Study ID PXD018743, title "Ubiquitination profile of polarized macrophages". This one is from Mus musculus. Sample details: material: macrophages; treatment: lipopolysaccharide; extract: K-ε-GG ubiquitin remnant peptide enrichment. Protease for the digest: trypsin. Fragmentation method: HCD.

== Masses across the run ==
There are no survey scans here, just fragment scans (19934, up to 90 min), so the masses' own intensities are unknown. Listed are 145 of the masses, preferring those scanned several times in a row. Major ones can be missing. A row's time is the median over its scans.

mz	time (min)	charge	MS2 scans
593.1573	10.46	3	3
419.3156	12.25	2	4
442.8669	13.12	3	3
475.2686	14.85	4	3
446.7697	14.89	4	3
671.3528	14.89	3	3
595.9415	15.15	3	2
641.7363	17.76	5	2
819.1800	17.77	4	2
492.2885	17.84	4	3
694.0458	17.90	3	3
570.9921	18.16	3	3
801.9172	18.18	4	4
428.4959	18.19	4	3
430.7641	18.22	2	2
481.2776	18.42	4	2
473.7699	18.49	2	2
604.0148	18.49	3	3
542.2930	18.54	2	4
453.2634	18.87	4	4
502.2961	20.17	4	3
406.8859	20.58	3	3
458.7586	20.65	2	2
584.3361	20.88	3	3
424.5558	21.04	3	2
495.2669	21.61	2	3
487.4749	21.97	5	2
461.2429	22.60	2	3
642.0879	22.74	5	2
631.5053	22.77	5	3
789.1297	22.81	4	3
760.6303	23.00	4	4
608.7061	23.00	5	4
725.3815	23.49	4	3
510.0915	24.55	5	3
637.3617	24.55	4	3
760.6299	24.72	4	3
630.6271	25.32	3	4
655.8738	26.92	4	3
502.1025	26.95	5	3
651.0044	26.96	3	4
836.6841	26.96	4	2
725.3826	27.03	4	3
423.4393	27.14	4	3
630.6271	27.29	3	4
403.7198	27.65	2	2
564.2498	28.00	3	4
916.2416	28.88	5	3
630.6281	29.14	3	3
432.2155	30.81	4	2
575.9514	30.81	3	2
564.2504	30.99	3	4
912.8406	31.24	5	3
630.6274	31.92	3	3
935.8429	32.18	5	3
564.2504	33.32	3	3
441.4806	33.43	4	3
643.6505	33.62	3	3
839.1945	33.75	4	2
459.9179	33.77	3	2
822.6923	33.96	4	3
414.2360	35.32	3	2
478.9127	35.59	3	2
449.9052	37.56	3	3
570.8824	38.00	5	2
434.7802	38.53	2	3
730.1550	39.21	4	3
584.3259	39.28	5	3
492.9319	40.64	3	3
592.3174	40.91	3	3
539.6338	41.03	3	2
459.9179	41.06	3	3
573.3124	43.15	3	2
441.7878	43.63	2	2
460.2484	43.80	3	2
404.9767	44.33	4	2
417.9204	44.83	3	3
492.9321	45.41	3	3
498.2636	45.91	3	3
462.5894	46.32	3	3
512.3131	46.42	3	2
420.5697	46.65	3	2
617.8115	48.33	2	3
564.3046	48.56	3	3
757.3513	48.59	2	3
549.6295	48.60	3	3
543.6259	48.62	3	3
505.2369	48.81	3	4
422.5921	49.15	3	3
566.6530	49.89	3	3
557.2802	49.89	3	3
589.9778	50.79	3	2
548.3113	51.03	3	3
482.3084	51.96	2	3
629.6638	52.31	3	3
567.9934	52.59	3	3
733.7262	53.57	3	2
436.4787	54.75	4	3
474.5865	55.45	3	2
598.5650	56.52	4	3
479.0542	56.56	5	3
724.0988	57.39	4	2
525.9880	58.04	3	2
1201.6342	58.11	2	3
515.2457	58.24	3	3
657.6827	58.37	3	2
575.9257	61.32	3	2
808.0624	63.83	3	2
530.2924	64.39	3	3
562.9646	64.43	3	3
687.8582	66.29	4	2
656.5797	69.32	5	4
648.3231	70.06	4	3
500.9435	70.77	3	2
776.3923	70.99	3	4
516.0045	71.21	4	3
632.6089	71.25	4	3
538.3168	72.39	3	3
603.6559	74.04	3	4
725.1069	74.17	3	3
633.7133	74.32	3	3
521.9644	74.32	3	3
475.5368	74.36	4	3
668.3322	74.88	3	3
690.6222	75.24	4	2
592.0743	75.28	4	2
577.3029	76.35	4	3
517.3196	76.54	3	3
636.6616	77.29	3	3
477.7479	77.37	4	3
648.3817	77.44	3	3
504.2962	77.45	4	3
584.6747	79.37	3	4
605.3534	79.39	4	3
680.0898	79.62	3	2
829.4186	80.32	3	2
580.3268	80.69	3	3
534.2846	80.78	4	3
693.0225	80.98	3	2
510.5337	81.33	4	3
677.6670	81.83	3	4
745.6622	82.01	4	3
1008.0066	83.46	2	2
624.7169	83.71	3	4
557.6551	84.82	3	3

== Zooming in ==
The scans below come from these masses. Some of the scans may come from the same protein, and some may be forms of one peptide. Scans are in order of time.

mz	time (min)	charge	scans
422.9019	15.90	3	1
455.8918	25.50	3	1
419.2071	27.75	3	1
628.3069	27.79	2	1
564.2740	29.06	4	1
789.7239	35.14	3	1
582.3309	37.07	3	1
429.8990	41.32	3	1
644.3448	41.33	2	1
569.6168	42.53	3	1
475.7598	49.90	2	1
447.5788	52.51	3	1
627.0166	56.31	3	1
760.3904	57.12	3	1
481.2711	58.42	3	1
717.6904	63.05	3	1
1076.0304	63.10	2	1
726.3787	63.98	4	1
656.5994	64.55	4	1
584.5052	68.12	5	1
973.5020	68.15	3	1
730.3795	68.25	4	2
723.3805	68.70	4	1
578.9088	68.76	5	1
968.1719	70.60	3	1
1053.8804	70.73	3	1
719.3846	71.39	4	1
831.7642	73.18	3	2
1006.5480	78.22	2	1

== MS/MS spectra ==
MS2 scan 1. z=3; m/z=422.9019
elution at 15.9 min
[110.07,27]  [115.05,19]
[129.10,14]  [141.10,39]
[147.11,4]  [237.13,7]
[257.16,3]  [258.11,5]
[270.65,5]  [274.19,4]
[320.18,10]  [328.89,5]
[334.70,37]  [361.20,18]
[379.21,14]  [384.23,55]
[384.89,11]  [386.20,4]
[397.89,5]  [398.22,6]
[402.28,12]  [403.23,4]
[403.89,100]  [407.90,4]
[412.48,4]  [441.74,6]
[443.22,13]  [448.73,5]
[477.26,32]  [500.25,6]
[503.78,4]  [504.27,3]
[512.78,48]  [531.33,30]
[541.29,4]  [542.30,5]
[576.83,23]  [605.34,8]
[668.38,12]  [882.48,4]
Fragment ions: 147.11 y(1), 402.28 y(3), 531.33 y(4), 668.38 y(5), 334.70 y(5)^2, 384.23 y(6)^2, 882.48 y(7), 441.74 y(7)^2, 477.26 y(8)^2, 512.78 y(9)^2, 500.25 b(4), 129.10 y(1)-H2O, 257.16 y(4)-H2O^2, 503.78 y(9)-H2O^2, 504.27 y(9)-NH3^2, 237.13 VH internal, 258.11 AAD internal, 110.07 imm H
Putative peptide: K[GG]AADVHEVRK
Reliability: 0.99
From: Pyruvate kinase PKM (Pkm, P52480)

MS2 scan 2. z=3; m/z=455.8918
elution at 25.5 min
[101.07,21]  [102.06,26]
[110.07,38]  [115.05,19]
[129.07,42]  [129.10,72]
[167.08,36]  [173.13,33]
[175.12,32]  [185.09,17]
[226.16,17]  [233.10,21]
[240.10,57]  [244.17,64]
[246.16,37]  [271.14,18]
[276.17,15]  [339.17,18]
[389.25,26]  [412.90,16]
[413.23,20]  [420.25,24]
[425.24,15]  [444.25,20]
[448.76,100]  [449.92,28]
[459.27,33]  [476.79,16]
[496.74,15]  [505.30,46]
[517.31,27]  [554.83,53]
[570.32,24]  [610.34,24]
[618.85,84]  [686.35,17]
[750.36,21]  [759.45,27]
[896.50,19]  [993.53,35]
Fragment ions: 175.12 y(1), 246.16 y(2), 459.27 y(4), 750.36 y(7), 686.35 y(7)-CH4SO, 102.06 a(1), 233.10 a(2)
Putative peptide: EMIK[GG]SGM[Oxidation]NVAR
Reliability: 0.90
From: Pyruvate kinase PKM (Pkm, P52480)

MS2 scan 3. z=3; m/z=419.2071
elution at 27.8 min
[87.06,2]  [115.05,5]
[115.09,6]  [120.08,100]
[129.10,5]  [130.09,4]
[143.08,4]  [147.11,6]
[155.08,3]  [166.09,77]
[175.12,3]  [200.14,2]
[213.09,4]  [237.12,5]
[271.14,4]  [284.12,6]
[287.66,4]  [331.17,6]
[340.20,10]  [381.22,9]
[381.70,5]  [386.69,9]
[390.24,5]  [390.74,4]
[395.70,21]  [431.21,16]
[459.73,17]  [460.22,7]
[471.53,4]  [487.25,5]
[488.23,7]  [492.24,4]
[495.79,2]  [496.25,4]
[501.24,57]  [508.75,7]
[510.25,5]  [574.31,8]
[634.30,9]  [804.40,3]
Fragment ions: 166.09 y(1), 237.12 y(2), 340.20 b(2), 574.31 b(4), 287.66 b(4)^2, 331.17 b(5)^2, 395.70 b(6)^2, 431.21 b(7)^2, 459.73 b(8)^2, 510.25 b(9)^2, 386.69 b(6)-H2O^2, 501.24 b(9)-H2O^2, 120.08 imm F
Putative peptide: PK[GG]PHSEAGTAF
Reliability: 0.99
From: Pyruvate kinase PKM (Pkm, P52480)

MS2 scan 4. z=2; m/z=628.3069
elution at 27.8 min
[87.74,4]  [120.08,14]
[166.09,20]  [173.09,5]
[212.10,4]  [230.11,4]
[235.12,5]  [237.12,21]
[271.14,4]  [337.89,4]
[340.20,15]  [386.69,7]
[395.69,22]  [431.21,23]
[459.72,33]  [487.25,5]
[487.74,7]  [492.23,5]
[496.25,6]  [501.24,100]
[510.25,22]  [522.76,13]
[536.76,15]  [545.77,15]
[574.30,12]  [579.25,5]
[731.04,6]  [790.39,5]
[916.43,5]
The same neutral mass as scan 3, in a different charge state and at about the same time. The peaks in common include that scan's b(2), b(4), b(6)^2, b(7)^2, b(8)^2, b(9)^2, y(1) and y(2).
Fragment ions: 166.09 y(1), 237.12 y(2), 340.20 b(2), 574.30 b(4), 790.39 b(6), 395.69 b(6)^2, 431.21 b(7)^2, 459.72 b(8)^2, 510.25 b(9)^2, 545.77 b(10)^2, 386.69 b(6)-H2O^2, 501.24 b(9)-H2O^2, 536.76 b(10)-H2O^2, 173.09 TA internal, 212.10 AGT-H2O internal, 230.11 AGT internal, 235.12 PH internal, 120.08 imm F
Putative peptide: PK[GG]PHSEAGTAF
Reliability: 0.99
From: Pyruvate kinase PKM (Pkm, P52480)

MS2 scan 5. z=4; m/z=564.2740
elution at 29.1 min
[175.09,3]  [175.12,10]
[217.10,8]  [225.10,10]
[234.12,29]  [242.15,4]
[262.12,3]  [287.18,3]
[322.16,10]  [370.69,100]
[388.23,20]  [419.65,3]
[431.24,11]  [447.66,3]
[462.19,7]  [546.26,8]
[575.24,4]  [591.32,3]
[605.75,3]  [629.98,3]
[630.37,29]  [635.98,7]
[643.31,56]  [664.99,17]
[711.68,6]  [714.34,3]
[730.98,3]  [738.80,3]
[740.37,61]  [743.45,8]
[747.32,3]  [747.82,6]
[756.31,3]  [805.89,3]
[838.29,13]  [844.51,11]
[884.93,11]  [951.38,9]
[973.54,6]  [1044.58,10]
Fragment ions: 175.12 y(1), 388.23 y(3), 630.37 y(4), 743.45 y(5), 844.51 y(6), 973.54 y(7), 1044.58 y(8), 591.32 y(9)^2, 805.89 y(12)^2, 884.93 y(14)^2, 635.98 y(15)^3, 664.99 y(16)^3, 262.12 b(2), 605.75 b(10)^2, 756.31 b(13)^2, 747.32 b(13)-H2O^2, 747.82 b(13)-NH3^2, 234.12 a(2)
Putative peptide: NFSHGTHEYHAETIK[GG]NVR
Reliability: 0.99
From: Pyruvate kinase PKM (Pkm, P52480)

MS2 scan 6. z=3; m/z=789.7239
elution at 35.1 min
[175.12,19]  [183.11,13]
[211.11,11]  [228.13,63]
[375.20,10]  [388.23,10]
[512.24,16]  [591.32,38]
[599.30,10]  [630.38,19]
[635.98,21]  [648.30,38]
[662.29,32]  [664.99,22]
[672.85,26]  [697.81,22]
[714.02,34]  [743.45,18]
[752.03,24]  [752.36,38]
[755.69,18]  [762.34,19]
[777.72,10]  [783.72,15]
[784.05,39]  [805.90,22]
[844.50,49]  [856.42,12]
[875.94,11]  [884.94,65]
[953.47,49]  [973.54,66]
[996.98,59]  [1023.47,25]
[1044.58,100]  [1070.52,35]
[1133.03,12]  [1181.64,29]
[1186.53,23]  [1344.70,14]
Against scan 5, the neutral mass is about 113.08 Da heavier. The peaks in common include that scan's y(3), y(5), y(6), y(7), y(8), y(9)^2, y(12)^2 and y(14)^2. Moved by the same mass, divided by the ion's charge: scan 5's b(2) to 375.20 (b(3) here), b(10)^2 to 662.29 (b(11)^2 here).
Fragment ions: 175.12 y(1), 388.23 y(3), 743.45 y(5), 844.50 y(6), 973.54 y(7), 1044.58 y(8), 1181.64 y(9), 591.32 y(9)^2, 1344.70 y(10), 672.85 y(10)^2, 805.90 y(12)^2, 856.42 y(13)^2, 884.94 y(14)^2, 953.47 y(15)^2, 996.98 y(16)^2, 1070.52 y(17)^2, 714.02 y(17)^3, 752.03 y(18)^3, 228.13 b(2), 375.20 b(3), 599.30 b(5), 1023.47 b(9), 512.24 b(9)^2, 1186.53 b(10), 662.29 b(11)^2, 697.81 b(12)^2, 762.34 b(13)^2, 875.94 y(14)-H2O^2, 211.11 b(2)-NH3, 783.72 parent-H2O^3, 784.05 parent-NH3^3, 752.36 y(18)^3 iso1
Putative peptide: LNFSHGTHEYHAETIK[GG]NVR
Reliability: 0.99
From: Pyruvate kinase PKM (Pkm, P52480)

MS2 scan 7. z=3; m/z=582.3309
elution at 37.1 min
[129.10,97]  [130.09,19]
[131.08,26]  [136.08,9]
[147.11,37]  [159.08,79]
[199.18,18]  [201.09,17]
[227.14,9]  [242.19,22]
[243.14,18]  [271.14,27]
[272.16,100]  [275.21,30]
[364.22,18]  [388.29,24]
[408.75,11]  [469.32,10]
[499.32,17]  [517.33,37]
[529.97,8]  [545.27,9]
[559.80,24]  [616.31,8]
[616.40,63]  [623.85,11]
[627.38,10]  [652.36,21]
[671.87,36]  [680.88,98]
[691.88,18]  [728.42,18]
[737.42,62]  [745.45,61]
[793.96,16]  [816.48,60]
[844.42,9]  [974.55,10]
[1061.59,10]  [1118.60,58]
Fragment ions: 147.11 y(1), 275.21 y(2), 388.29 y(3), 517.33 y(4), 616.40 y(5), 745.45 y(6), 816.48 y(7), 408.75 y(7)^2, 974.55 y(9), 1061.59 y(10), 1118.60 y(11), 559.80 y(11)^2, 680.88 y(12)^2, 737.42 y(13)^2, 793.96 y(14)^2, 159.08 b(2), 272.16 b(3), 627.38 b(5), 129.10 y(1)-H2O, 130.09 y(1)-NH3, 499.32 y(4)-H2O, 728.42 y(6)-NH3, 364.22 y(6)-H2O^2, 671.87 y(12)-H2O^2, 131.08 a(2), 201.09 AE internal, 242.19 LK internal, 469.32 LIK[GG] internal
Putative peptide: TGLIK[GG]GSGTAEVELKK
Reliability: 0.99
From: Pyruvate kinase PKM (Pkm, P52480)

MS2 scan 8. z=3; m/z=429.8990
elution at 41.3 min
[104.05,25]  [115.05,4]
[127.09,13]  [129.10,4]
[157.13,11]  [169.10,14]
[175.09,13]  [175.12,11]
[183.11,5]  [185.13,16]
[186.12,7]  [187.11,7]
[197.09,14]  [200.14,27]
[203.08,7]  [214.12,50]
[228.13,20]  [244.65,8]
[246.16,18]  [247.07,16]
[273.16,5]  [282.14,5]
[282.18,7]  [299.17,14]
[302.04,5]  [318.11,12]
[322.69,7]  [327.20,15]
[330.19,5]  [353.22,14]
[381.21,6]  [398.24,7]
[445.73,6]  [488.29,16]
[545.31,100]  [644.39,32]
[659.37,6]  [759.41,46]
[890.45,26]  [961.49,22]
Fragment ions: 175.12 y(1), 246.16 y(2), 488.29 y(3), 244.65 y(3)^2, 545.31 y(4), 273.16 y(4)^2, 644.39 y(5), 322.69 y(5)^2, 759.41 y(6), 890.45 y(7), 445.73 y(7)^2, 961.49 y(8), 214.12 b(2), 327.20 b(3), 398.24 b(4), 197.09 b(2)-NH3, 381.21 b(4)-NH3, 186.12 a(2), 157.13 LA-CO internal, 175.09 AM-CO internal, 185.13 LA internal, 200.14 NL-CO internal, 203.08 AM internal, 228.13 NL internal, 247.07 MD internal, 299.17 NLA internal, 318.11 AMD internal, 104.05 imm M
Putative peptide: VNLAMDVGK[GG]AR
Reliability: 0.99
From: Pyruvate kinase PKM (Pkm, P52480)

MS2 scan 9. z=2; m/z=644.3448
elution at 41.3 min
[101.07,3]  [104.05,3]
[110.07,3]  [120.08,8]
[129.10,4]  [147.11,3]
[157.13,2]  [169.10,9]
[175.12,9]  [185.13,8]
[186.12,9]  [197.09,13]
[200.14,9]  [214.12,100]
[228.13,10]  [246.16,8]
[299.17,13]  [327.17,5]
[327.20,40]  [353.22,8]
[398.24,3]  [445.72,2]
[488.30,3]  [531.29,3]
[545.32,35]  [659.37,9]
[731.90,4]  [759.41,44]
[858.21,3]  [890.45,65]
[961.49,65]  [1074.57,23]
Same neutral mass as scan 8, in a different charge state and at about the same time. Shared peaks include scan 8's b(3), b(4), y(1), y(2), y(4), y(6), y(7) and y(8).
Fragment ions: 175.12 y(1), 246.16 y(2), 545.32 y(4), 759.41 y(6), 890.45 y(7), 961.49 y(8), 1074.57 y(9), 214.12 b(2), 327.20 b(3), 398.24 b(4), 197.09 b(2)-NH3, 186.12 a(2), 157.13 LA-CO internal, 185.13 LA internal, 200.14 NL-CO internal, 228.13 NL internal, 299.17 NLA internal, 104.05 imm M
Putative peptide: VNLAMDVGK[GG]AR
Reliability: 0.99
From: Pyruvate kinase PKM (Pkm, P52480)

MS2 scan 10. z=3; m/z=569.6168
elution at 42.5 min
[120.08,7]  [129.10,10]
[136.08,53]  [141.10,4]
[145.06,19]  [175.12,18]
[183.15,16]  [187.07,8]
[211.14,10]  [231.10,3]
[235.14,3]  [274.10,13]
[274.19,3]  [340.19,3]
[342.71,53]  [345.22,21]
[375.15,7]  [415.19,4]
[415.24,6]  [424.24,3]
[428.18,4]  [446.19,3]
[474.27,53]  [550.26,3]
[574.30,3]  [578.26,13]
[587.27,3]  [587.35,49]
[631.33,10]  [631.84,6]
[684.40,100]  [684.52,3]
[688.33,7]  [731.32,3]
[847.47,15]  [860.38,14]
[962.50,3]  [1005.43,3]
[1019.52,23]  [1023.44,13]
Fragment ions: 175.12 y(1), 274.19 y(2), 345.22 y(3), 474.27 y(4), 587.35 y(5), 684.40 y(6), 342.71 y(6)^2, 847.47 y(7), 424.24 y(7)^2, 962.50 y(8), 1019.52 y(9), 631.33 y(10)^2, 145.06 b(2), 274.10 b(3), 375.15 b(4), 446.19 b(5), 688.33 b(6), 860.38 b(8), 1023.44 b(9), 415.24 y(7)-H2O^2, 428.18 b(5)-H2O, 1005.43 b(9)-H2O, 183.15 PL-CO internal, 187.07 GE internal, 211.14 PL internal, 231.10 ET internal, 340.19 PLE internal, 578.26 K[GG]GDY internal, 136.08 imm Y
Putative peptide: SGETAK[GG]GDYPLEAVR
Reliability: 0.99
From: Pyruvate kinase PKM (Pkm, P52480)

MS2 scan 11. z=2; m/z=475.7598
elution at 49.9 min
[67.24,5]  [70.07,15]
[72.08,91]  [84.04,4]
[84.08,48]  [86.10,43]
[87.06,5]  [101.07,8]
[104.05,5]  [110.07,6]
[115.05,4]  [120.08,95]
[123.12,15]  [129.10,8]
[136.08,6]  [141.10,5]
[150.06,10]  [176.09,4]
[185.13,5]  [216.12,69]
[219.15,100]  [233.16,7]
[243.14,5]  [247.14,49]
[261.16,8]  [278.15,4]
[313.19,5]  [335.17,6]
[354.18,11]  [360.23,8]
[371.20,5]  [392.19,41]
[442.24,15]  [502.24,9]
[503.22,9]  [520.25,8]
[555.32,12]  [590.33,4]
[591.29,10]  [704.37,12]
Fragment ions: 150.06 y(1), 392.19 y(2), 520.25 y(3), 591.29 y(4), 704.37 y(5), 247.14 b(2), 360.23 b(3), 502.24 y(3)-H2O, 503.22 y(3)-NH3, 219.15 a(2), 185.13 LA internal, 233.16 FL-CO internal, 261.16 FL internal, 313.19 LAQ internal, 371.20 QK[GG] internal, 442.24 AQK[GG] internal, 555.32 LAQK[GG] internal, 72.08 imm V, 84.04 imm Q-NH3, 86.10 imm L/I, 101.07 imm Q, 104.05 imm M, 120.08 imm F
Putative peptide: VFLAQK[GG]M
Reliability: 0.98
From: Pyruvate kinase PKM (Pkm, P52480) (or a close relative)

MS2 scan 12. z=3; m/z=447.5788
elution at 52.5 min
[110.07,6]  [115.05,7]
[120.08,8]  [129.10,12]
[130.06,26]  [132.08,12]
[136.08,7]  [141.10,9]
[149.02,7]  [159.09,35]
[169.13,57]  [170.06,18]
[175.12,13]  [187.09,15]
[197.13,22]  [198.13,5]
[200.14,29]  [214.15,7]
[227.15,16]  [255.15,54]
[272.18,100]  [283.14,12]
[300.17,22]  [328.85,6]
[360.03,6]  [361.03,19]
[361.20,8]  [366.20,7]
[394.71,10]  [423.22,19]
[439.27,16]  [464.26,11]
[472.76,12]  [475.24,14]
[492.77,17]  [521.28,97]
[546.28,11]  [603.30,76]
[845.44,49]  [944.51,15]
Fragment ions: 175.12 y(1), 361.20 y(2), 475.24 y(3), 546.28 y(4), 603.30 y(5), 845.44 y(6), 423.22 y(6)^2, 944.51 y(7), 472.76 y(7)^2, 521.28 y(8)^2, 300.17 b(2), 272.18 a(2), 169.13 PV-CO internal, 197.13 PV internal, 439.27 PVK[GG] internal, 159.09 imm W
Putative peptide: WLPVK[GG]GANWR
Reliability: 0.99
From: Formylglycine-generating enzyme (Sumf1, Q8R0F3)

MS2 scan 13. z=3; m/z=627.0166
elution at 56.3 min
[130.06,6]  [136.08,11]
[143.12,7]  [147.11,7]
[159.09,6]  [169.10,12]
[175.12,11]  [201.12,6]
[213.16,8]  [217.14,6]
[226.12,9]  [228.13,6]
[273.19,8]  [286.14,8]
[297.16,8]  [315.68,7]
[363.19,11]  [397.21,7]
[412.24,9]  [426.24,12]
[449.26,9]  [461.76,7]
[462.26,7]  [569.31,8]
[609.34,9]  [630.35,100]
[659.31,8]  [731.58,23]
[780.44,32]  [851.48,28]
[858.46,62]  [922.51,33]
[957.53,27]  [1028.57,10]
Fragment ions: 147.11 y(1), 363.19 y(3), 462.26 y(4), 630.35 y(6), 315.68 y(6)^2, 858.46 y(8), 957.53 y(9), 1028.57 y(10), 780.44 b(7), 851.48 b(8), 426.24 b(8)^2, 922.51 b(9), 461.76 b(9)^2, 169.10 PA internal, 226.12 PGA internal, 228.13 NL internal, 286.14 AVD internal, 297.16 PGAA internal
Putative peptide: K[GG]GVNLPGAAVDLPAVSEK
Reliability: 0.90
From: Pyruvate kinase PKM (Pkm, P52480)

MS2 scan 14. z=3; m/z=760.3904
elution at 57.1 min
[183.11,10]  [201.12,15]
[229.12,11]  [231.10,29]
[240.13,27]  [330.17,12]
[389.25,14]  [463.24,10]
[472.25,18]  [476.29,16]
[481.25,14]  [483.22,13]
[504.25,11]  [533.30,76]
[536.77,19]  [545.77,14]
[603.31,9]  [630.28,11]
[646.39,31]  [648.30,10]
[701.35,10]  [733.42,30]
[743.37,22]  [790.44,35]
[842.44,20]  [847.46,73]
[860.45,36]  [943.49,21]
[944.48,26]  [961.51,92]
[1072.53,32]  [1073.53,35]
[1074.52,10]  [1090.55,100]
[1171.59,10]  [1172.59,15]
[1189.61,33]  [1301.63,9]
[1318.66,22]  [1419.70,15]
Fragment ions: 389.25 y(2), 476.29 y(3), 533.30 y(4), 646.39 y(5), 733.42 y(6), 790.44 y(7), 847.46 y(8), 1419.70 y(13), 648.30 b(6), 860.45 b(8), 961.51 b(9), 481.25 b(9)^2, 1090.55 b(10), 545.77 b(10)^2, 1189.61 b(11), 1318.66 b(12), 701.35 y(13)-H2O^2, 240.13 b(2)-H2O, 483.22 b(5)-H2O, 630.28 b(6)-H2O, 743.37 b(7)-H2O, 842.44 b(8)-H2O, 943.49 b(9)-H2O, 944.48 b(9)-NH3, 472.25 b(9)-H2O^2, 1072.53 b(10)-H2O, 1073.53 b(10)-NH3, 536.77 b(10)-H2O^2, 1171.59 b(11)-H2O, 1172.59 b(11)-NH3, 1301.63 b(12)-NH3, 183.11 VT-H2O internal, 201.12 VT internal, 229.12 EV internal, 231.10 TE internal, 330.17 VTE internal
Putative peptide: EKGADFLVTEVENGGSLGSK[GG]K
Reliability: 0.99
From: Pyruvate kinase PKM (Pkm, P52480)

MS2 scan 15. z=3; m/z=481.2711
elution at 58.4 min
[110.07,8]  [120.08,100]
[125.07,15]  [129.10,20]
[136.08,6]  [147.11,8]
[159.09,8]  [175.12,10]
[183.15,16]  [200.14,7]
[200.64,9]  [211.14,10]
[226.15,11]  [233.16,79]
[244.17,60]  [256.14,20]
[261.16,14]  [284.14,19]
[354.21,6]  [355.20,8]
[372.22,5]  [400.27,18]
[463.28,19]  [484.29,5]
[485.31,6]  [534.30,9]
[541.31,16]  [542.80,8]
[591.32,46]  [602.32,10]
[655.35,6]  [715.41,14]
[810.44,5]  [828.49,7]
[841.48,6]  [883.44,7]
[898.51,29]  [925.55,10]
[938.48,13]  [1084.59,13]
Fragment ions: 147.11 y(1), 244.17 y(2), 372.22 y(3), 485.31 y(4), 841.48 y(6), 898.51 y(7), 1084.59 y(8), 542.80 y(8)^2, 591.32 y(9)^2, 261.16 b(2), 129.10 y(1)-H2O, 226.15 y(2)-H2O, 354.21 y(3)-H2O, 355.20 y(3)-NH3, 233.16 a(2), 256.14 PW-CO internal, 284.14 PW internal, 484.29 K[GG]LQ internal, 120.08 imm F, 159.09 imm W
Putative peptide: LFPWGNK[GG]LQPK
Reliability: 0.99
From: Formylglycine-generating enzyme (Sumf1, Q8R0F3)

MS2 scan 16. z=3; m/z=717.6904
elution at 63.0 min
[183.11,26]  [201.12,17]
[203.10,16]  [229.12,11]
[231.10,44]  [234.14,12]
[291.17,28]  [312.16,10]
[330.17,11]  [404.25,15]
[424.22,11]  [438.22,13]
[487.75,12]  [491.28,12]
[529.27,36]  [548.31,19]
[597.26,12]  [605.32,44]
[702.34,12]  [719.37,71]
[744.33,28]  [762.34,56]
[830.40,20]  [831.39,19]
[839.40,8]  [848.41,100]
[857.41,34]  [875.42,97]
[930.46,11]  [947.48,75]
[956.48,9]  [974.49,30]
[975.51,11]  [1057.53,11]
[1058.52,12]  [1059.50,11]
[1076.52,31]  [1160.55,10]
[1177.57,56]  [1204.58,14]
Fragment ions: 234.14 y(2), 291.17 y(3), 404.25 y(4), 491.28 y(5), 548.31 y(6), 605.32 y(7), 719.37 y(8), 848.41 y(9), 947.48 y(10), 1076.52 y(11), 1177.57 y(12), 762.34 b(6), 875.42 b(7), 438.22 b(7)^2, 974.49 b(8), 487.75 b(8)^2, 1204.58 b(10), 702.34 y(8)-NH3, 830.40 y(9)-H2O, 831.39 y(9)-NH3, 1160.55 y(12)-NH3, 597.26 b(5)-H2O, 744.33 b(6)-H2O, 857.41 b(7)-H2O, 956.48 b(8)-H2O, 1057.53 b(9)-H2O, 1058.52 b(9)-NH3, 529.27 b(9)-H2O^2, 183.11 VT-H2O internal, 201.12 VT internal, 203.10 TE-CO internal, 229.12 EV internal, 231.10 TE internal, 312.16 VTE-H2O internal, 330.17 VTE internal
Putative peptide: EK[GG]GADFLVTEVENGGSLGSK
Reliability: 0.99
From: Pyruvate kinase PKM (Pkm, P52480)

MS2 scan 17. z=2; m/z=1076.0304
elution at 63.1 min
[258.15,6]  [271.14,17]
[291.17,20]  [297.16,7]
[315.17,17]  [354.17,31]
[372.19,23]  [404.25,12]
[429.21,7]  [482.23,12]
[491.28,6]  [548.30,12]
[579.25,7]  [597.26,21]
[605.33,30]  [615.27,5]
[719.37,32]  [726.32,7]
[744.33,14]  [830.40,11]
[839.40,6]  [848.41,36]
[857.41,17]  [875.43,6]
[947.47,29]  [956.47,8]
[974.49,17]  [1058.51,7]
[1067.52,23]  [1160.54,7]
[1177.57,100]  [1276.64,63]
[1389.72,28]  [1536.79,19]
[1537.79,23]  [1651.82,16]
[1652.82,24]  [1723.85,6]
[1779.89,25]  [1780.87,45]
The same neutral mass as scan 16, in a different charge state and at about the same time. Shared peaks include scan 16's y(4), y(5), y(6), y(7), y(8), y(9), y(10) and y(12).
Fragment ions: 291.17 y(3), 404.25 y(4), 491.28 y(5), 548.30 y(6), 605.33 y(7), 719.37 y(8), 848.41 y(9), 947.47 y(10), 1177.57 y(12), 1276.64 y(13), 1389.72 y(14), 1536.79 y(15), 1651.82 y(16), 1779.89 y(18), 372.19 b(2), 429.21 b(3), 615.27 b(5), 875.43 b(7), 974.49 b(8), 830.40 y(9)-H2O, 1160.54 y(12)-NH3, 354.17 b(2)-H2O, 482.23 b(4)-H2O, 597.26 b(5)-H2O, 744.33 b(6)-H2O, 857.41 b(7)-H2O, 956.47 b(8)-H2O, 1058.51 b(9)-NH3, 1067.52 parent-NH3^2, 258.15 GSL internal, 315.17 GGSL internal, 1537.79 y(15) iso1, 1652.82 y(16) iso1
Putative peptide: EK[GG]GADFLVTEVENGGSLGSK
Reliability: 0.99
From: Pyruvate kinase PKM (Pkm, P52480)

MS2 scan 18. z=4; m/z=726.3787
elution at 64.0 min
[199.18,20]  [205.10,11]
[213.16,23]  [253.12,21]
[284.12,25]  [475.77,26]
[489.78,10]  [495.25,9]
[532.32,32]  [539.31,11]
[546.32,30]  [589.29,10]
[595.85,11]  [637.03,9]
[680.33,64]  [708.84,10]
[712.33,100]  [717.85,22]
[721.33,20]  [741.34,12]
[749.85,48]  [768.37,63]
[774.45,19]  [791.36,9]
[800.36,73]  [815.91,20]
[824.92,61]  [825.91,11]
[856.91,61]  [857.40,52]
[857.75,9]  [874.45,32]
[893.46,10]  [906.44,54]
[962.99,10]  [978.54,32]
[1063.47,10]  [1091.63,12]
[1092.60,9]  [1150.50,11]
Fragment ions: 721.33 y(12)^2, 749.85 y(13)^2, 800.36 y(14)^2, 856.91 y(15)^2, 906.44 y(16)^2, 962.99 y(17)^2, 205.10 b(2), 978.54 b(9), 489.78 b(9)^2, 1091.63 b(10), 546.32 b(10)^2, 595.85 b(11)^2, 712.33 y(12)-H2O^2, 741.34 y(13)-NH3^2, 791.36 y(14)-H2O^2, 213.16 VI internal
Putative peptide: GFFKKGDVVIVLTGW[Dioxidation]RPGSGFTNTMR
Reliability: 0.30
From: Pyruvate kinase PKM (Pkm, P52480), if the peptide is right

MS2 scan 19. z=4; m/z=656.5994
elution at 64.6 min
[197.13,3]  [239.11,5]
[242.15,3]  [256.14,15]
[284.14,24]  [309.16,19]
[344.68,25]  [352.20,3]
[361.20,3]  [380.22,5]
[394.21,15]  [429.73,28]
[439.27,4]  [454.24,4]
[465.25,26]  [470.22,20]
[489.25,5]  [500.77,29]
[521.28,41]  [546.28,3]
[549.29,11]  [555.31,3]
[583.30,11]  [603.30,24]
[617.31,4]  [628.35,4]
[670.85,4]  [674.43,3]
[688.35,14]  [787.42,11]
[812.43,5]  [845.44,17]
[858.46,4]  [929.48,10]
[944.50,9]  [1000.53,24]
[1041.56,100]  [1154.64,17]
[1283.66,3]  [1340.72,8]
Relative to scan 12, this peptide measures about 1282.65 Da heavier. Recurring here: scan 12's y(2), y(4), y(5), y(6), y(7) and y(8)^2.
Fragment ions: 361.20 y(2), 546.28 y(4), 603.30 y(5), 845.44 y(6), 944.50 y(7), 1041.56 y(8), 521.28 y(8)^2, 1154.64 y(9), 1340.72 y(10), 812.43 y(12)^2, 239.11 b(2), 352.20 b(3), 489.25 b(4), 617.31 b(5), 309.16 b(5)^2, 688.35 b(6), 344.68 b(6)^2, 787.42 b(7), 394.21 b(7)^2, 858.46 b(8), 429.73 b(8)^2, 929.48 b(9), 465.25 b(9)^2, 1000.53 b(10), 500.77 b(10)^2, 549.29 b(11)^2, 1283.66 b(12), 197.13 PV internal, 242.15 AVA internal, 256.14 PW-CO internal, 284.14 PW internal, 439.27 PVK[GG] internal, 470.22 PWW internal, 583.30 PWWL internal
Putative peptide: THIHQAVAAAPWWLPVK[GG]GANWR
Reliability: 0.99
From: Formylglycine-generating enzyme (Sumf1, Q8R0F3)

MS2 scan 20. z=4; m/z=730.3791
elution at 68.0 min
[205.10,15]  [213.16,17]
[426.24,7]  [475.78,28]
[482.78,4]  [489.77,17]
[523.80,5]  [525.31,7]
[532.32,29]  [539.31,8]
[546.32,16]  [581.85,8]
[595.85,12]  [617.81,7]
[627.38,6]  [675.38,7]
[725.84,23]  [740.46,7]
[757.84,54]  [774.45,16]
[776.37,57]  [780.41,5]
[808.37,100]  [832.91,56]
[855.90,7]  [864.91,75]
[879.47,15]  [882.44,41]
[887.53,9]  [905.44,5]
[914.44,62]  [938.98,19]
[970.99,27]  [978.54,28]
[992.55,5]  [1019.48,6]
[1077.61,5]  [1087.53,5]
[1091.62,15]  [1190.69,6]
Fragment ions: 757.84 y(13)^2, 808.37 y(14)^2, 864.91 y(15)^2, 914.44 y(16)^2, 970.99 y(17)^2, 205.10 b(2), 780.41 b(7), 879.47 b(8), 978.54 b(9), 489.77 b(9)^2, 1091.62 b(10), 546.32 b(10)^2, 1190.69 b(11), 595.85 b(11)^2, 1019.48 y(10)-CH4SO, 725.84 y(13)-CH4SO^2, 776.37 y(14)-CH4SO^2, 832.91 y(15)-CH4SO^2, 855.90 y(15)-H2O^2, 882.44 y(16)-CH4SO^2, 905.44 y(16)-H2O^2, 938.98 y(17)-CH4SO^2, 213.16 VI internal
Putative peptide: GFFKKGDVVIVLTGW[Dioxidation]RPGSGFTNTM[Oxidation]R
Reliability: 0.30
Alternative assignments: GFFKKGDVVIVLTGW[Dioxidation]RP[Oxidation]GSGFTNTMR 0.05
From: Pyruvate kinase PKM (Pkm, P52480), if the peptide is right

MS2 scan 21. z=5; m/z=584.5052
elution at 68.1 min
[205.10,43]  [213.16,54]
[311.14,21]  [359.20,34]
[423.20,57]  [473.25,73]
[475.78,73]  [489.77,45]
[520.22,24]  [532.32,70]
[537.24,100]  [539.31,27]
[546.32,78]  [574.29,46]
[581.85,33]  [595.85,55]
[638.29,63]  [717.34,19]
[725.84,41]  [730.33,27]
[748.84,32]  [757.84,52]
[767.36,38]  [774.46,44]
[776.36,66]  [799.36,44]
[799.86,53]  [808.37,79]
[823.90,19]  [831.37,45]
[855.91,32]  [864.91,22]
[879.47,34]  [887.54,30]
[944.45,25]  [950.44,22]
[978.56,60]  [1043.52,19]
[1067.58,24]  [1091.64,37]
Fragment ions: 423.20 y(3), 537.24 y(4), 638.29 y(5), 757.84 y(13)^2, 808.37 y(14)^2, 864.91 y(15)^2, 205.10 b(2), 879.47 b(8), 489.77 b(9)^2, 546.32 b(10)^2, 595.85 b(11)^2, 1067.58 b(20)^2, 359.20 y(3)-CH4SO, 473.25 y(4)-CH4SO, 520.22 y(4)-NH3, 574.29 y(5)-CH4SO, 311.14 y(5)-NH3^2, 725.84 y(13)-CH4SO^2, 748.84 y(13)-H2O^2, 776.36 y(14)-CH4SO^2, 799.36 y(14)-H2O^2, 799.86 y(14)-NH3^2, 855.91 y(15)-H2O^2, 213.16 VI internal
Putative peptide: GFFKKGDVVIVLTGW[Dioxidation]RPGSGFTNTM[Oxidation]R
Reliability: 0.35
From: Pyruvate kinase PKM (Pkm, P52480), if the peptide is right

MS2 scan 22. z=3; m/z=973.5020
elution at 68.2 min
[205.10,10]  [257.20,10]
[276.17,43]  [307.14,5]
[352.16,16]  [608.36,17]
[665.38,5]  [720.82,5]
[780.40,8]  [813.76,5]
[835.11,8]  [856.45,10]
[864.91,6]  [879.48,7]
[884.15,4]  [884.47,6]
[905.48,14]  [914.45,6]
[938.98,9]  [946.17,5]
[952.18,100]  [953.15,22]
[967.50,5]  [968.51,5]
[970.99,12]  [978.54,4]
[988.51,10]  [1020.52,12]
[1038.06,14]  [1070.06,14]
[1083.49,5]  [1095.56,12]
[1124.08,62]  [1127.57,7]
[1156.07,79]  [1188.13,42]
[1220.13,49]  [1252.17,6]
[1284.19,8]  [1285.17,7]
Fragment ions: 1083.49 y(10), 864.91 y(15)^2, 914.45 y(16)^2, 970.99 y(17)^2, 1020.52 y(18)^2, 1070.06 y(19)^2, 1127.57 y(20)^2, 1156.07 y(21)^2, 1220.13 y(22)^2, 1284.19 y(23)^2, 856.45 y(23)^3, 905.48 y(24)^3, 205.10 b(2), 352.16 b(3), 608.36 b(5), 665.38 b(6), 780.40 b(7), 879.48 b(8), 978.54 b(9), 720.82 y(12)-NH3^2, 938.98 y(17)-CH4SO^2, 988.51 y(18)-CH4SO^2, 1038.06 y(19)-CH4SO^2, 1095.56 y(20)-CH4SO^2, 1124.08 y(21)-CH4SO^2, 1188.13 y(22)-CH4SO^2, 1252.17 y(23)-CH4SO^2, 952.18 parent-CH4SO^3, 967.50 parent-H2O^3, 257.20 KK internal, 276.17 FK internal
Putative peptide: GFFKKGDVVIVLTGW[Dioxidation]RPGSGFTNTM[Oxidation]R
Reliability: 0.30
Alternative assignments: GFFKKGDVVIVLTGW[Dioxidation]RP[Oxidation]GSGFTNTMR 0.05
From: Pyruvate kinase PKM (Pkm, P52480), if the peptide is right

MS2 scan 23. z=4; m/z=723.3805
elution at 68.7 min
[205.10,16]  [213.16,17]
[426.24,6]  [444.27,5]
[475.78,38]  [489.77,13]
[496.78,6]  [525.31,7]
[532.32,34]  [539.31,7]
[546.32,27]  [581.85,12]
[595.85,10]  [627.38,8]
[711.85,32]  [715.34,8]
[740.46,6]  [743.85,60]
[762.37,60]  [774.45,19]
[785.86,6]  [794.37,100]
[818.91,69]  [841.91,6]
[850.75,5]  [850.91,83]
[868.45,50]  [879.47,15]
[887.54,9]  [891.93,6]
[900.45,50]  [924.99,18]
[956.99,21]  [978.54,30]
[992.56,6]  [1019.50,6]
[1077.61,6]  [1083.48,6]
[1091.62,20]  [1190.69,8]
Fragment ions: 1083.48 y(10), 715.34 y(12)^2, 743.85 y(13)^2, 794.37 y(14)^2, 850.91 y(15)^2, 900.45 y(16)^2, 956.99 y(17)^2, 205.10 b(2), 879.47 b(8), 978.54 b(9), 489.77 b(9)^2, 1091.62 b(10), 546.32 b(10)^2, 1190.69 b(11), 595.85 b(11)^2, 711.85 y(13)-CH4SO^2, 762.37 y(14)-CH4SO^2, 818.91 y(15)-CH4SO^2, 841.91 y(15)-H2O^2, 868.45 y(16)-CH4SO^2, 891.93 y(16)-NH3^2, 924.99 y(17)-CH4SO^2, 213.16 VI internal
Putative peptide: GFFKKGDVVIVLTGW[Trp->Kynurenin]RPGSGFTNTM[Oxidation]R
Reliability: 0.30
Alternative assignments: GFFKKGDVVIVLTGW[Trp->Kynurenin]RP[Oxidation]GSGFTNTMR 0.05
From: Pyruvate kinase PKM (Pkm, P52480), if the peptide is right

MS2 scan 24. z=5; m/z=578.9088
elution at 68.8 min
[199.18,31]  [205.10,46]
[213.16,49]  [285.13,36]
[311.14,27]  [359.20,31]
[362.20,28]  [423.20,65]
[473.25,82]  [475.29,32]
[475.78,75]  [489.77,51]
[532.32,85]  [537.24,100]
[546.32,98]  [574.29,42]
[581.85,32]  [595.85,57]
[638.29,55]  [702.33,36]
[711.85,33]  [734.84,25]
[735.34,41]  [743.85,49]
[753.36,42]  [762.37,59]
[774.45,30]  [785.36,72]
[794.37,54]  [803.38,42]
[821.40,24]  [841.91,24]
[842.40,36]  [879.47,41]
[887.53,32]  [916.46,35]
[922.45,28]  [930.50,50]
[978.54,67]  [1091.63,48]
Fragment ions: 423.20 y(3), 537.24 y(4), 638.29 y(5), 785.36 y(6), 743.85 y(13)^2, 794.37 y(14)^2, 205.10 b(2), 879.47 b(8), 978.54 b(9), 489.77 b(9)^2, 1091.63 b(10), 546.32 b(10)^2, 595.85 b(11)^2, 359.20 y(3)-CH4SO, 473.25 y(4)-CH4SO, 574.29 y(5)-CH4SO, 311.14 y(5)-NH3^2, 711.85 y(13)-CH4SO^2, 734.84 y(13)-H2O^2, 735.34 y(13)-NH3^2, 762.37 y(14)-CH4SO^2, 841.91 y(15)-H2O^2, 842.40 y(15)-NH3^2, 213.16 VI internal
Putative peptide: GFFKKGDVVIVLTGW[Trp->Kynurenin]RPGSGFTNTM[Oxidation]R
Reliability: 0.35
From: Pyruvate kinase PKM (Pkm, P52480), if the peptide is right

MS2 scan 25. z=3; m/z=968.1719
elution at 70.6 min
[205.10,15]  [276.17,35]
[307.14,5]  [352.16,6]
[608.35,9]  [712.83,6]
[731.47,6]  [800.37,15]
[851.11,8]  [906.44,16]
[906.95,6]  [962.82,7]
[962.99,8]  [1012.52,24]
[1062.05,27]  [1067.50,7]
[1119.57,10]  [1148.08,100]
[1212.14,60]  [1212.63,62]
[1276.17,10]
Fragment ions: 1067.50 y(10), 800.37 y(14)^2, 906.44 y(16)^2, 962.99 y(17)^2, 1012.52 y(18)^2, 1062.05 y(19)^2, 1119.57 y(20)^2, 1148.08 y(21)^2, 1212.14 y(22)^2, 1276.17 y(23)^2, 851.11 y(23)^3, 205.10 b(2), 352.16 b(3), 608.35 b(5), 276.17 FK internal
Putative peptide: GFFKKGDVVIVLTGW[Dioxidation]RPGSGFTNTMR
Reliability: 0.35
From: Pyruvate kinase PKM (Pkm, P52480), if the peptide is right

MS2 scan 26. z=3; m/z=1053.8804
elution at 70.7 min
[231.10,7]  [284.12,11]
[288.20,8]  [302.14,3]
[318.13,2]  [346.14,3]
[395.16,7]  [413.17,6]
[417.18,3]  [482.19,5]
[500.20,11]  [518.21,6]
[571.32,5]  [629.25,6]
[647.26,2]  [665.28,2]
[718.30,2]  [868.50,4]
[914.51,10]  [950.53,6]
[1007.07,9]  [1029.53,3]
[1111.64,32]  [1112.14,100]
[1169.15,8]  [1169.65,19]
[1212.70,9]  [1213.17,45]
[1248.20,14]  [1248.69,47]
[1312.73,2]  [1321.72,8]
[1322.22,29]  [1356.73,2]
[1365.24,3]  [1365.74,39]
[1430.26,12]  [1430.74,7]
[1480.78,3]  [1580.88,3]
Fragment ions: 288.20 y(2), 571.32 y(5), 914.51 y(7), 1029.53 y(8), 1312.73 y(11), 868.50 y(15)^2, 1111.64 y(19)^2, 1169.15 y(20)^2, 1248.20 y(22)^2, 1321.72 y(23)^2, 1365.24 y(24)^2, 302.14 b(3), 518.21 b(5), 665.28 b(6), 1365.74 y(12)-H2O, 1356.73 y(24)-NH3^2, 284.12 b(3)-H2O, 413.17 b(4)-H2O, 500.20 b(5)-H2O, 647.26 b(6)-H2O, 718.30 b(7)-H2O, 1169.65 y(20)^2 iso1
Putative peptide: EATESFASDPILYRPVAVALDTK[GG]GPEIR
Reliability: 0.90
From: Pyruvate kinase PKM (Pkm, P52480)

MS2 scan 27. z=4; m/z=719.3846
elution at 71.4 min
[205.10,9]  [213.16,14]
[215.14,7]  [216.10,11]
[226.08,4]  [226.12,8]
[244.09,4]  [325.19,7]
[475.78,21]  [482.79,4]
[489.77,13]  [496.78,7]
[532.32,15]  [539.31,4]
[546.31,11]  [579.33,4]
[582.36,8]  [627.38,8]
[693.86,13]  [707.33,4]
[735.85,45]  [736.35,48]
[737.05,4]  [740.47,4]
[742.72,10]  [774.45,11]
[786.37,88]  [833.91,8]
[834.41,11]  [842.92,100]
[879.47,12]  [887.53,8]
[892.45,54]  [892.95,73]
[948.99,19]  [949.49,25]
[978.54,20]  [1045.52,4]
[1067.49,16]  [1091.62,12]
Fragment ions: 1067.49 y(10), 707.33 y(12)^2, 735.85 y(13)^2, 786.37 y(14)^2, 842.92 y(15)^2, 892.45 y(16)^2, 948.99 y(17)^2, 205.10 b(2), 879.47 b(8), 978.54 b(9), 489.77 b(9)^2, 1091.62 b(10), 546.31 b(10)^2, 833.91 y(15)-H2O^2, 834.41 y(15)-NH3^2, 213.16 VI internal, 215.14 LT internal, 216.10 TN internal, 736.35 y(13)^2 iso1, 892.95 y(16)^2 iso1, 949.49 y(17)^2 iso1
Putative peptide: GFFKKGDVVIVLTGW[Trp->Kynurenin]RPGSGFTNTMR
Reliability: 0.40
From: Pyruvate kinase PKM (Pkm, P52480), if the peptide is right

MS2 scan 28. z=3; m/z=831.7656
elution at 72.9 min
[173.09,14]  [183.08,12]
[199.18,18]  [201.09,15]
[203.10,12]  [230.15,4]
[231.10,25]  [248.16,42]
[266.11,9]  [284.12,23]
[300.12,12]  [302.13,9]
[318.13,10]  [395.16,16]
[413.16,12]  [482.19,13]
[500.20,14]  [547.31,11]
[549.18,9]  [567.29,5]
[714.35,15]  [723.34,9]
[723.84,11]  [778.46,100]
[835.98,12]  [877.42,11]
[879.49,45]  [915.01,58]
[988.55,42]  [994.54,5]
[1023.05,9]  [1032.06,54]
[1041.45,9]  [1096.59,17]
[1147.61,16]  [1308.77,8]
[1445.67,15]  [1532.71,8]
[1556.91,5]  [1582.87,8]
Relative to scan 26, this peptide measures about 666.34 Da lighter. Recurring here: scan 26's b(3). Moved by the same mass, divided by the ion's charge: that scan's y(7) to 248.16 (y(2) here), y(19)^2 to 778.46 (y(14)^2 here), y(20)^2 to 835.98 (y(15)^2 here), y(22)^2 to 915.01 (y(17)^2 here), y(23)^2 to 988.55 (y(18)^2 here).
Fragment ions: 248.16 y(2), 547.31 y(5), 778.46 y(14)^2, 835.98 y(15)^2, 879.49 y(16)^2, 915.01 y(17)^2, 988.55 y(18)^2, 1032.06 y(19)^2, 1096.59 y(20)^2, 201.09 b(2), 302.13 b(3), 230.15 y(2)-H2O, 1023.05 y(19)-H2O^2, 183.08 b(2)-H2O, 284.12 b(3)-H2O, 413.16 b(4)-H2O, 500.20 b(5)-H2O, 173.09 a(2), 203.10 TE-CO internal, 231.10 TE internal, 300.12 SDP internal, 318.13 TES internal
Putative peptide: EATESFASDPILYRPVAVALDTK
Reliability: 0.90
From: Pyruvate kinase PKM (Pkm, P52480)

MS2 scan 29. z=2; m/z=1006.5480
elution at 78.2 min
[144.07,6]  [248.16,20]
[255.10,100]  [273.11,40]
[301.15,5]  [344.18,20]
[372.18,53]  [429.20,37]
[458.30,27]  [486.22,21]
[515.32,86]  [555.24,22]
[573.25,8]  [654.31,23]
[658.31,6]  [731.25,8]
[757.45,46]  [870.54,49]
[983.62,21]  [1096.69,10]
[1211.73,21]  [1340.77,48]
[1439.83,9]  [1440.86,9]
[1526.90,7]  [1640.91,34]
Fragment ions: no ion series assigned
Putative peptide: no peptide assigned

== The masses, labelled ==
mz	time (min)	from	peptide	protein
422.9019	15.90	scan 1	K[GG]AADVHEVRK	Pkm
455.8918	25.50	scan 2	EMIK[GG]SGM[Oxidation]NVAR	Pkm
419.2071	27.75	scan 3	PK[GG]PHSEAGTAF	Pkm
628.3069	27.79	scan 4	PK[GG]PHSEAGTAF	Pkm
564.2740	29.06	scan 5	NFSHGTHEYHAETIK[GG]NVR	Pkm
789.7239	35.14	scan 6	LNFSHGTHEYHAETIK[GG]NVR	Pkm
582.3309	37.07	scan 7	TGLIK[GG]GSGTAEVELKK	Pkm
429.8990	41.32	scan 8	VNLAMDVGK[GG]AR	Pkm
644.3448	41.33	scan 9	VNLAMDVGK[GG]AR	Pkm
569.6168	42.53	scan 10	SGETAK[GG]GDYPLEAVR	Pkm
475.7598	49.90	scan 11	VFLAQK[GG]M	Pkm (or a close relative)
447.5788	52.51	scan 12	WLPVK[GG]GANWR	Sumf1
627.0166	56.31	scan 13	K[GG]GVNLPGAAVDLPAVSEK	Pkm
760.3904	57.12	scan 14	EKGADFLVTEVENGGSLGSK[GG]K	Pkm
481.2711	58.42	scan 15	LFPWGNK[GG]LQPK	Sumf1
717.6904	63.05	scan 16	EK[GG]GADFLVTEVENGGSLGSK	Pkm
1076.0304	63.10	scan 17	EK[GG]GADFLVTEVENGGSLGSK	Pkm
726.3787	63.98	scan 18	GFFKKGDVVIVLTGW[Dioxidation]RPGSGFTNTMR (only a guess)	Pkm, if the peptide is right
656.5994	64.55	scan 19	THIHQAVAAAPWWLPVK[GG]GANWR	Sumf1
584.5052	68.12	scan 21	GFFKKGDVVIVLTGW[Dioxidation]RPGSGFTNTM[Oxidation]R (only a guess)	Pkm, if the peptide is right
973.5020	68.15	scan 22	GFFKKGDVVIVLTGW[Dioxidation]RPGSGFTNTM[Oxidation]R (only a guess)	Pkm, if the peptide is right
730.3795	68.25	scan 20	GFFKKGDVVIVLTGW[Dioxidation]RPGSGFTNTM[Oxidation]R (only a guess)	Pkm, if the peptide is right
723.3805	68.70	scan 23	GFFKKGDVVIVLTGW[Trp->Kynurenin]RPGSGFTNTM[Oxidation]R (only a guess)	Pkm, if the peptide is right
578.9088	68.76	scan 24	GFFKKGDVVIVLTGW[Trp->Kynurenin]RPGSGFTNTM[Oxidation]R (only a guess)	Pkm, if the peptide is right
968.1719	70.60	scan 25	GFFKKGDVVIVLTGW[Dioxidation]RPGSGFTNTMR (only a guess)	Pkm, if the peptide is right
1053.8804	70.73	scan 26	EATESFASDPILYRPVAVALDTK[GG]GPEIR	Pkm
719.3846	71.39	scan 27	GFFKKGDVVIVLTGW[Trp->Kynurenin]RPGSGFTNTMR (only a guess)	Pkm, if the peptide is right
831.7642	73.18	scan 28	EATESFASDPILYRPVAVALDTK	Pkm
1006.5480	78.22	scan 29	unknown	-

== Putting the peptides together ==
- Scans 1, 2, 3, 4, 5, 6, 7, 8, 9, 10, 11, 13, 14, 16, 17, 26 and 28: 14 peptides of Pyruvate kinase PKM (Pkm, P52480). These scans cover residues 2-12, 63-136, 187-224, 247-256, 306-312, 362-376 and 490-500 of its 531 residues. 1 of the peptides could also come from a close relative. Scans 18, 20, 21, 22, 23, 24, 25 and 27 may belong here too.
- Scans 12, 15 and 19: 3 peptides of Formylglycine-generating enzyme (Sumf1, Q8R0F3). These scans cover residues 166-187 and 241-251 of its 372 residues.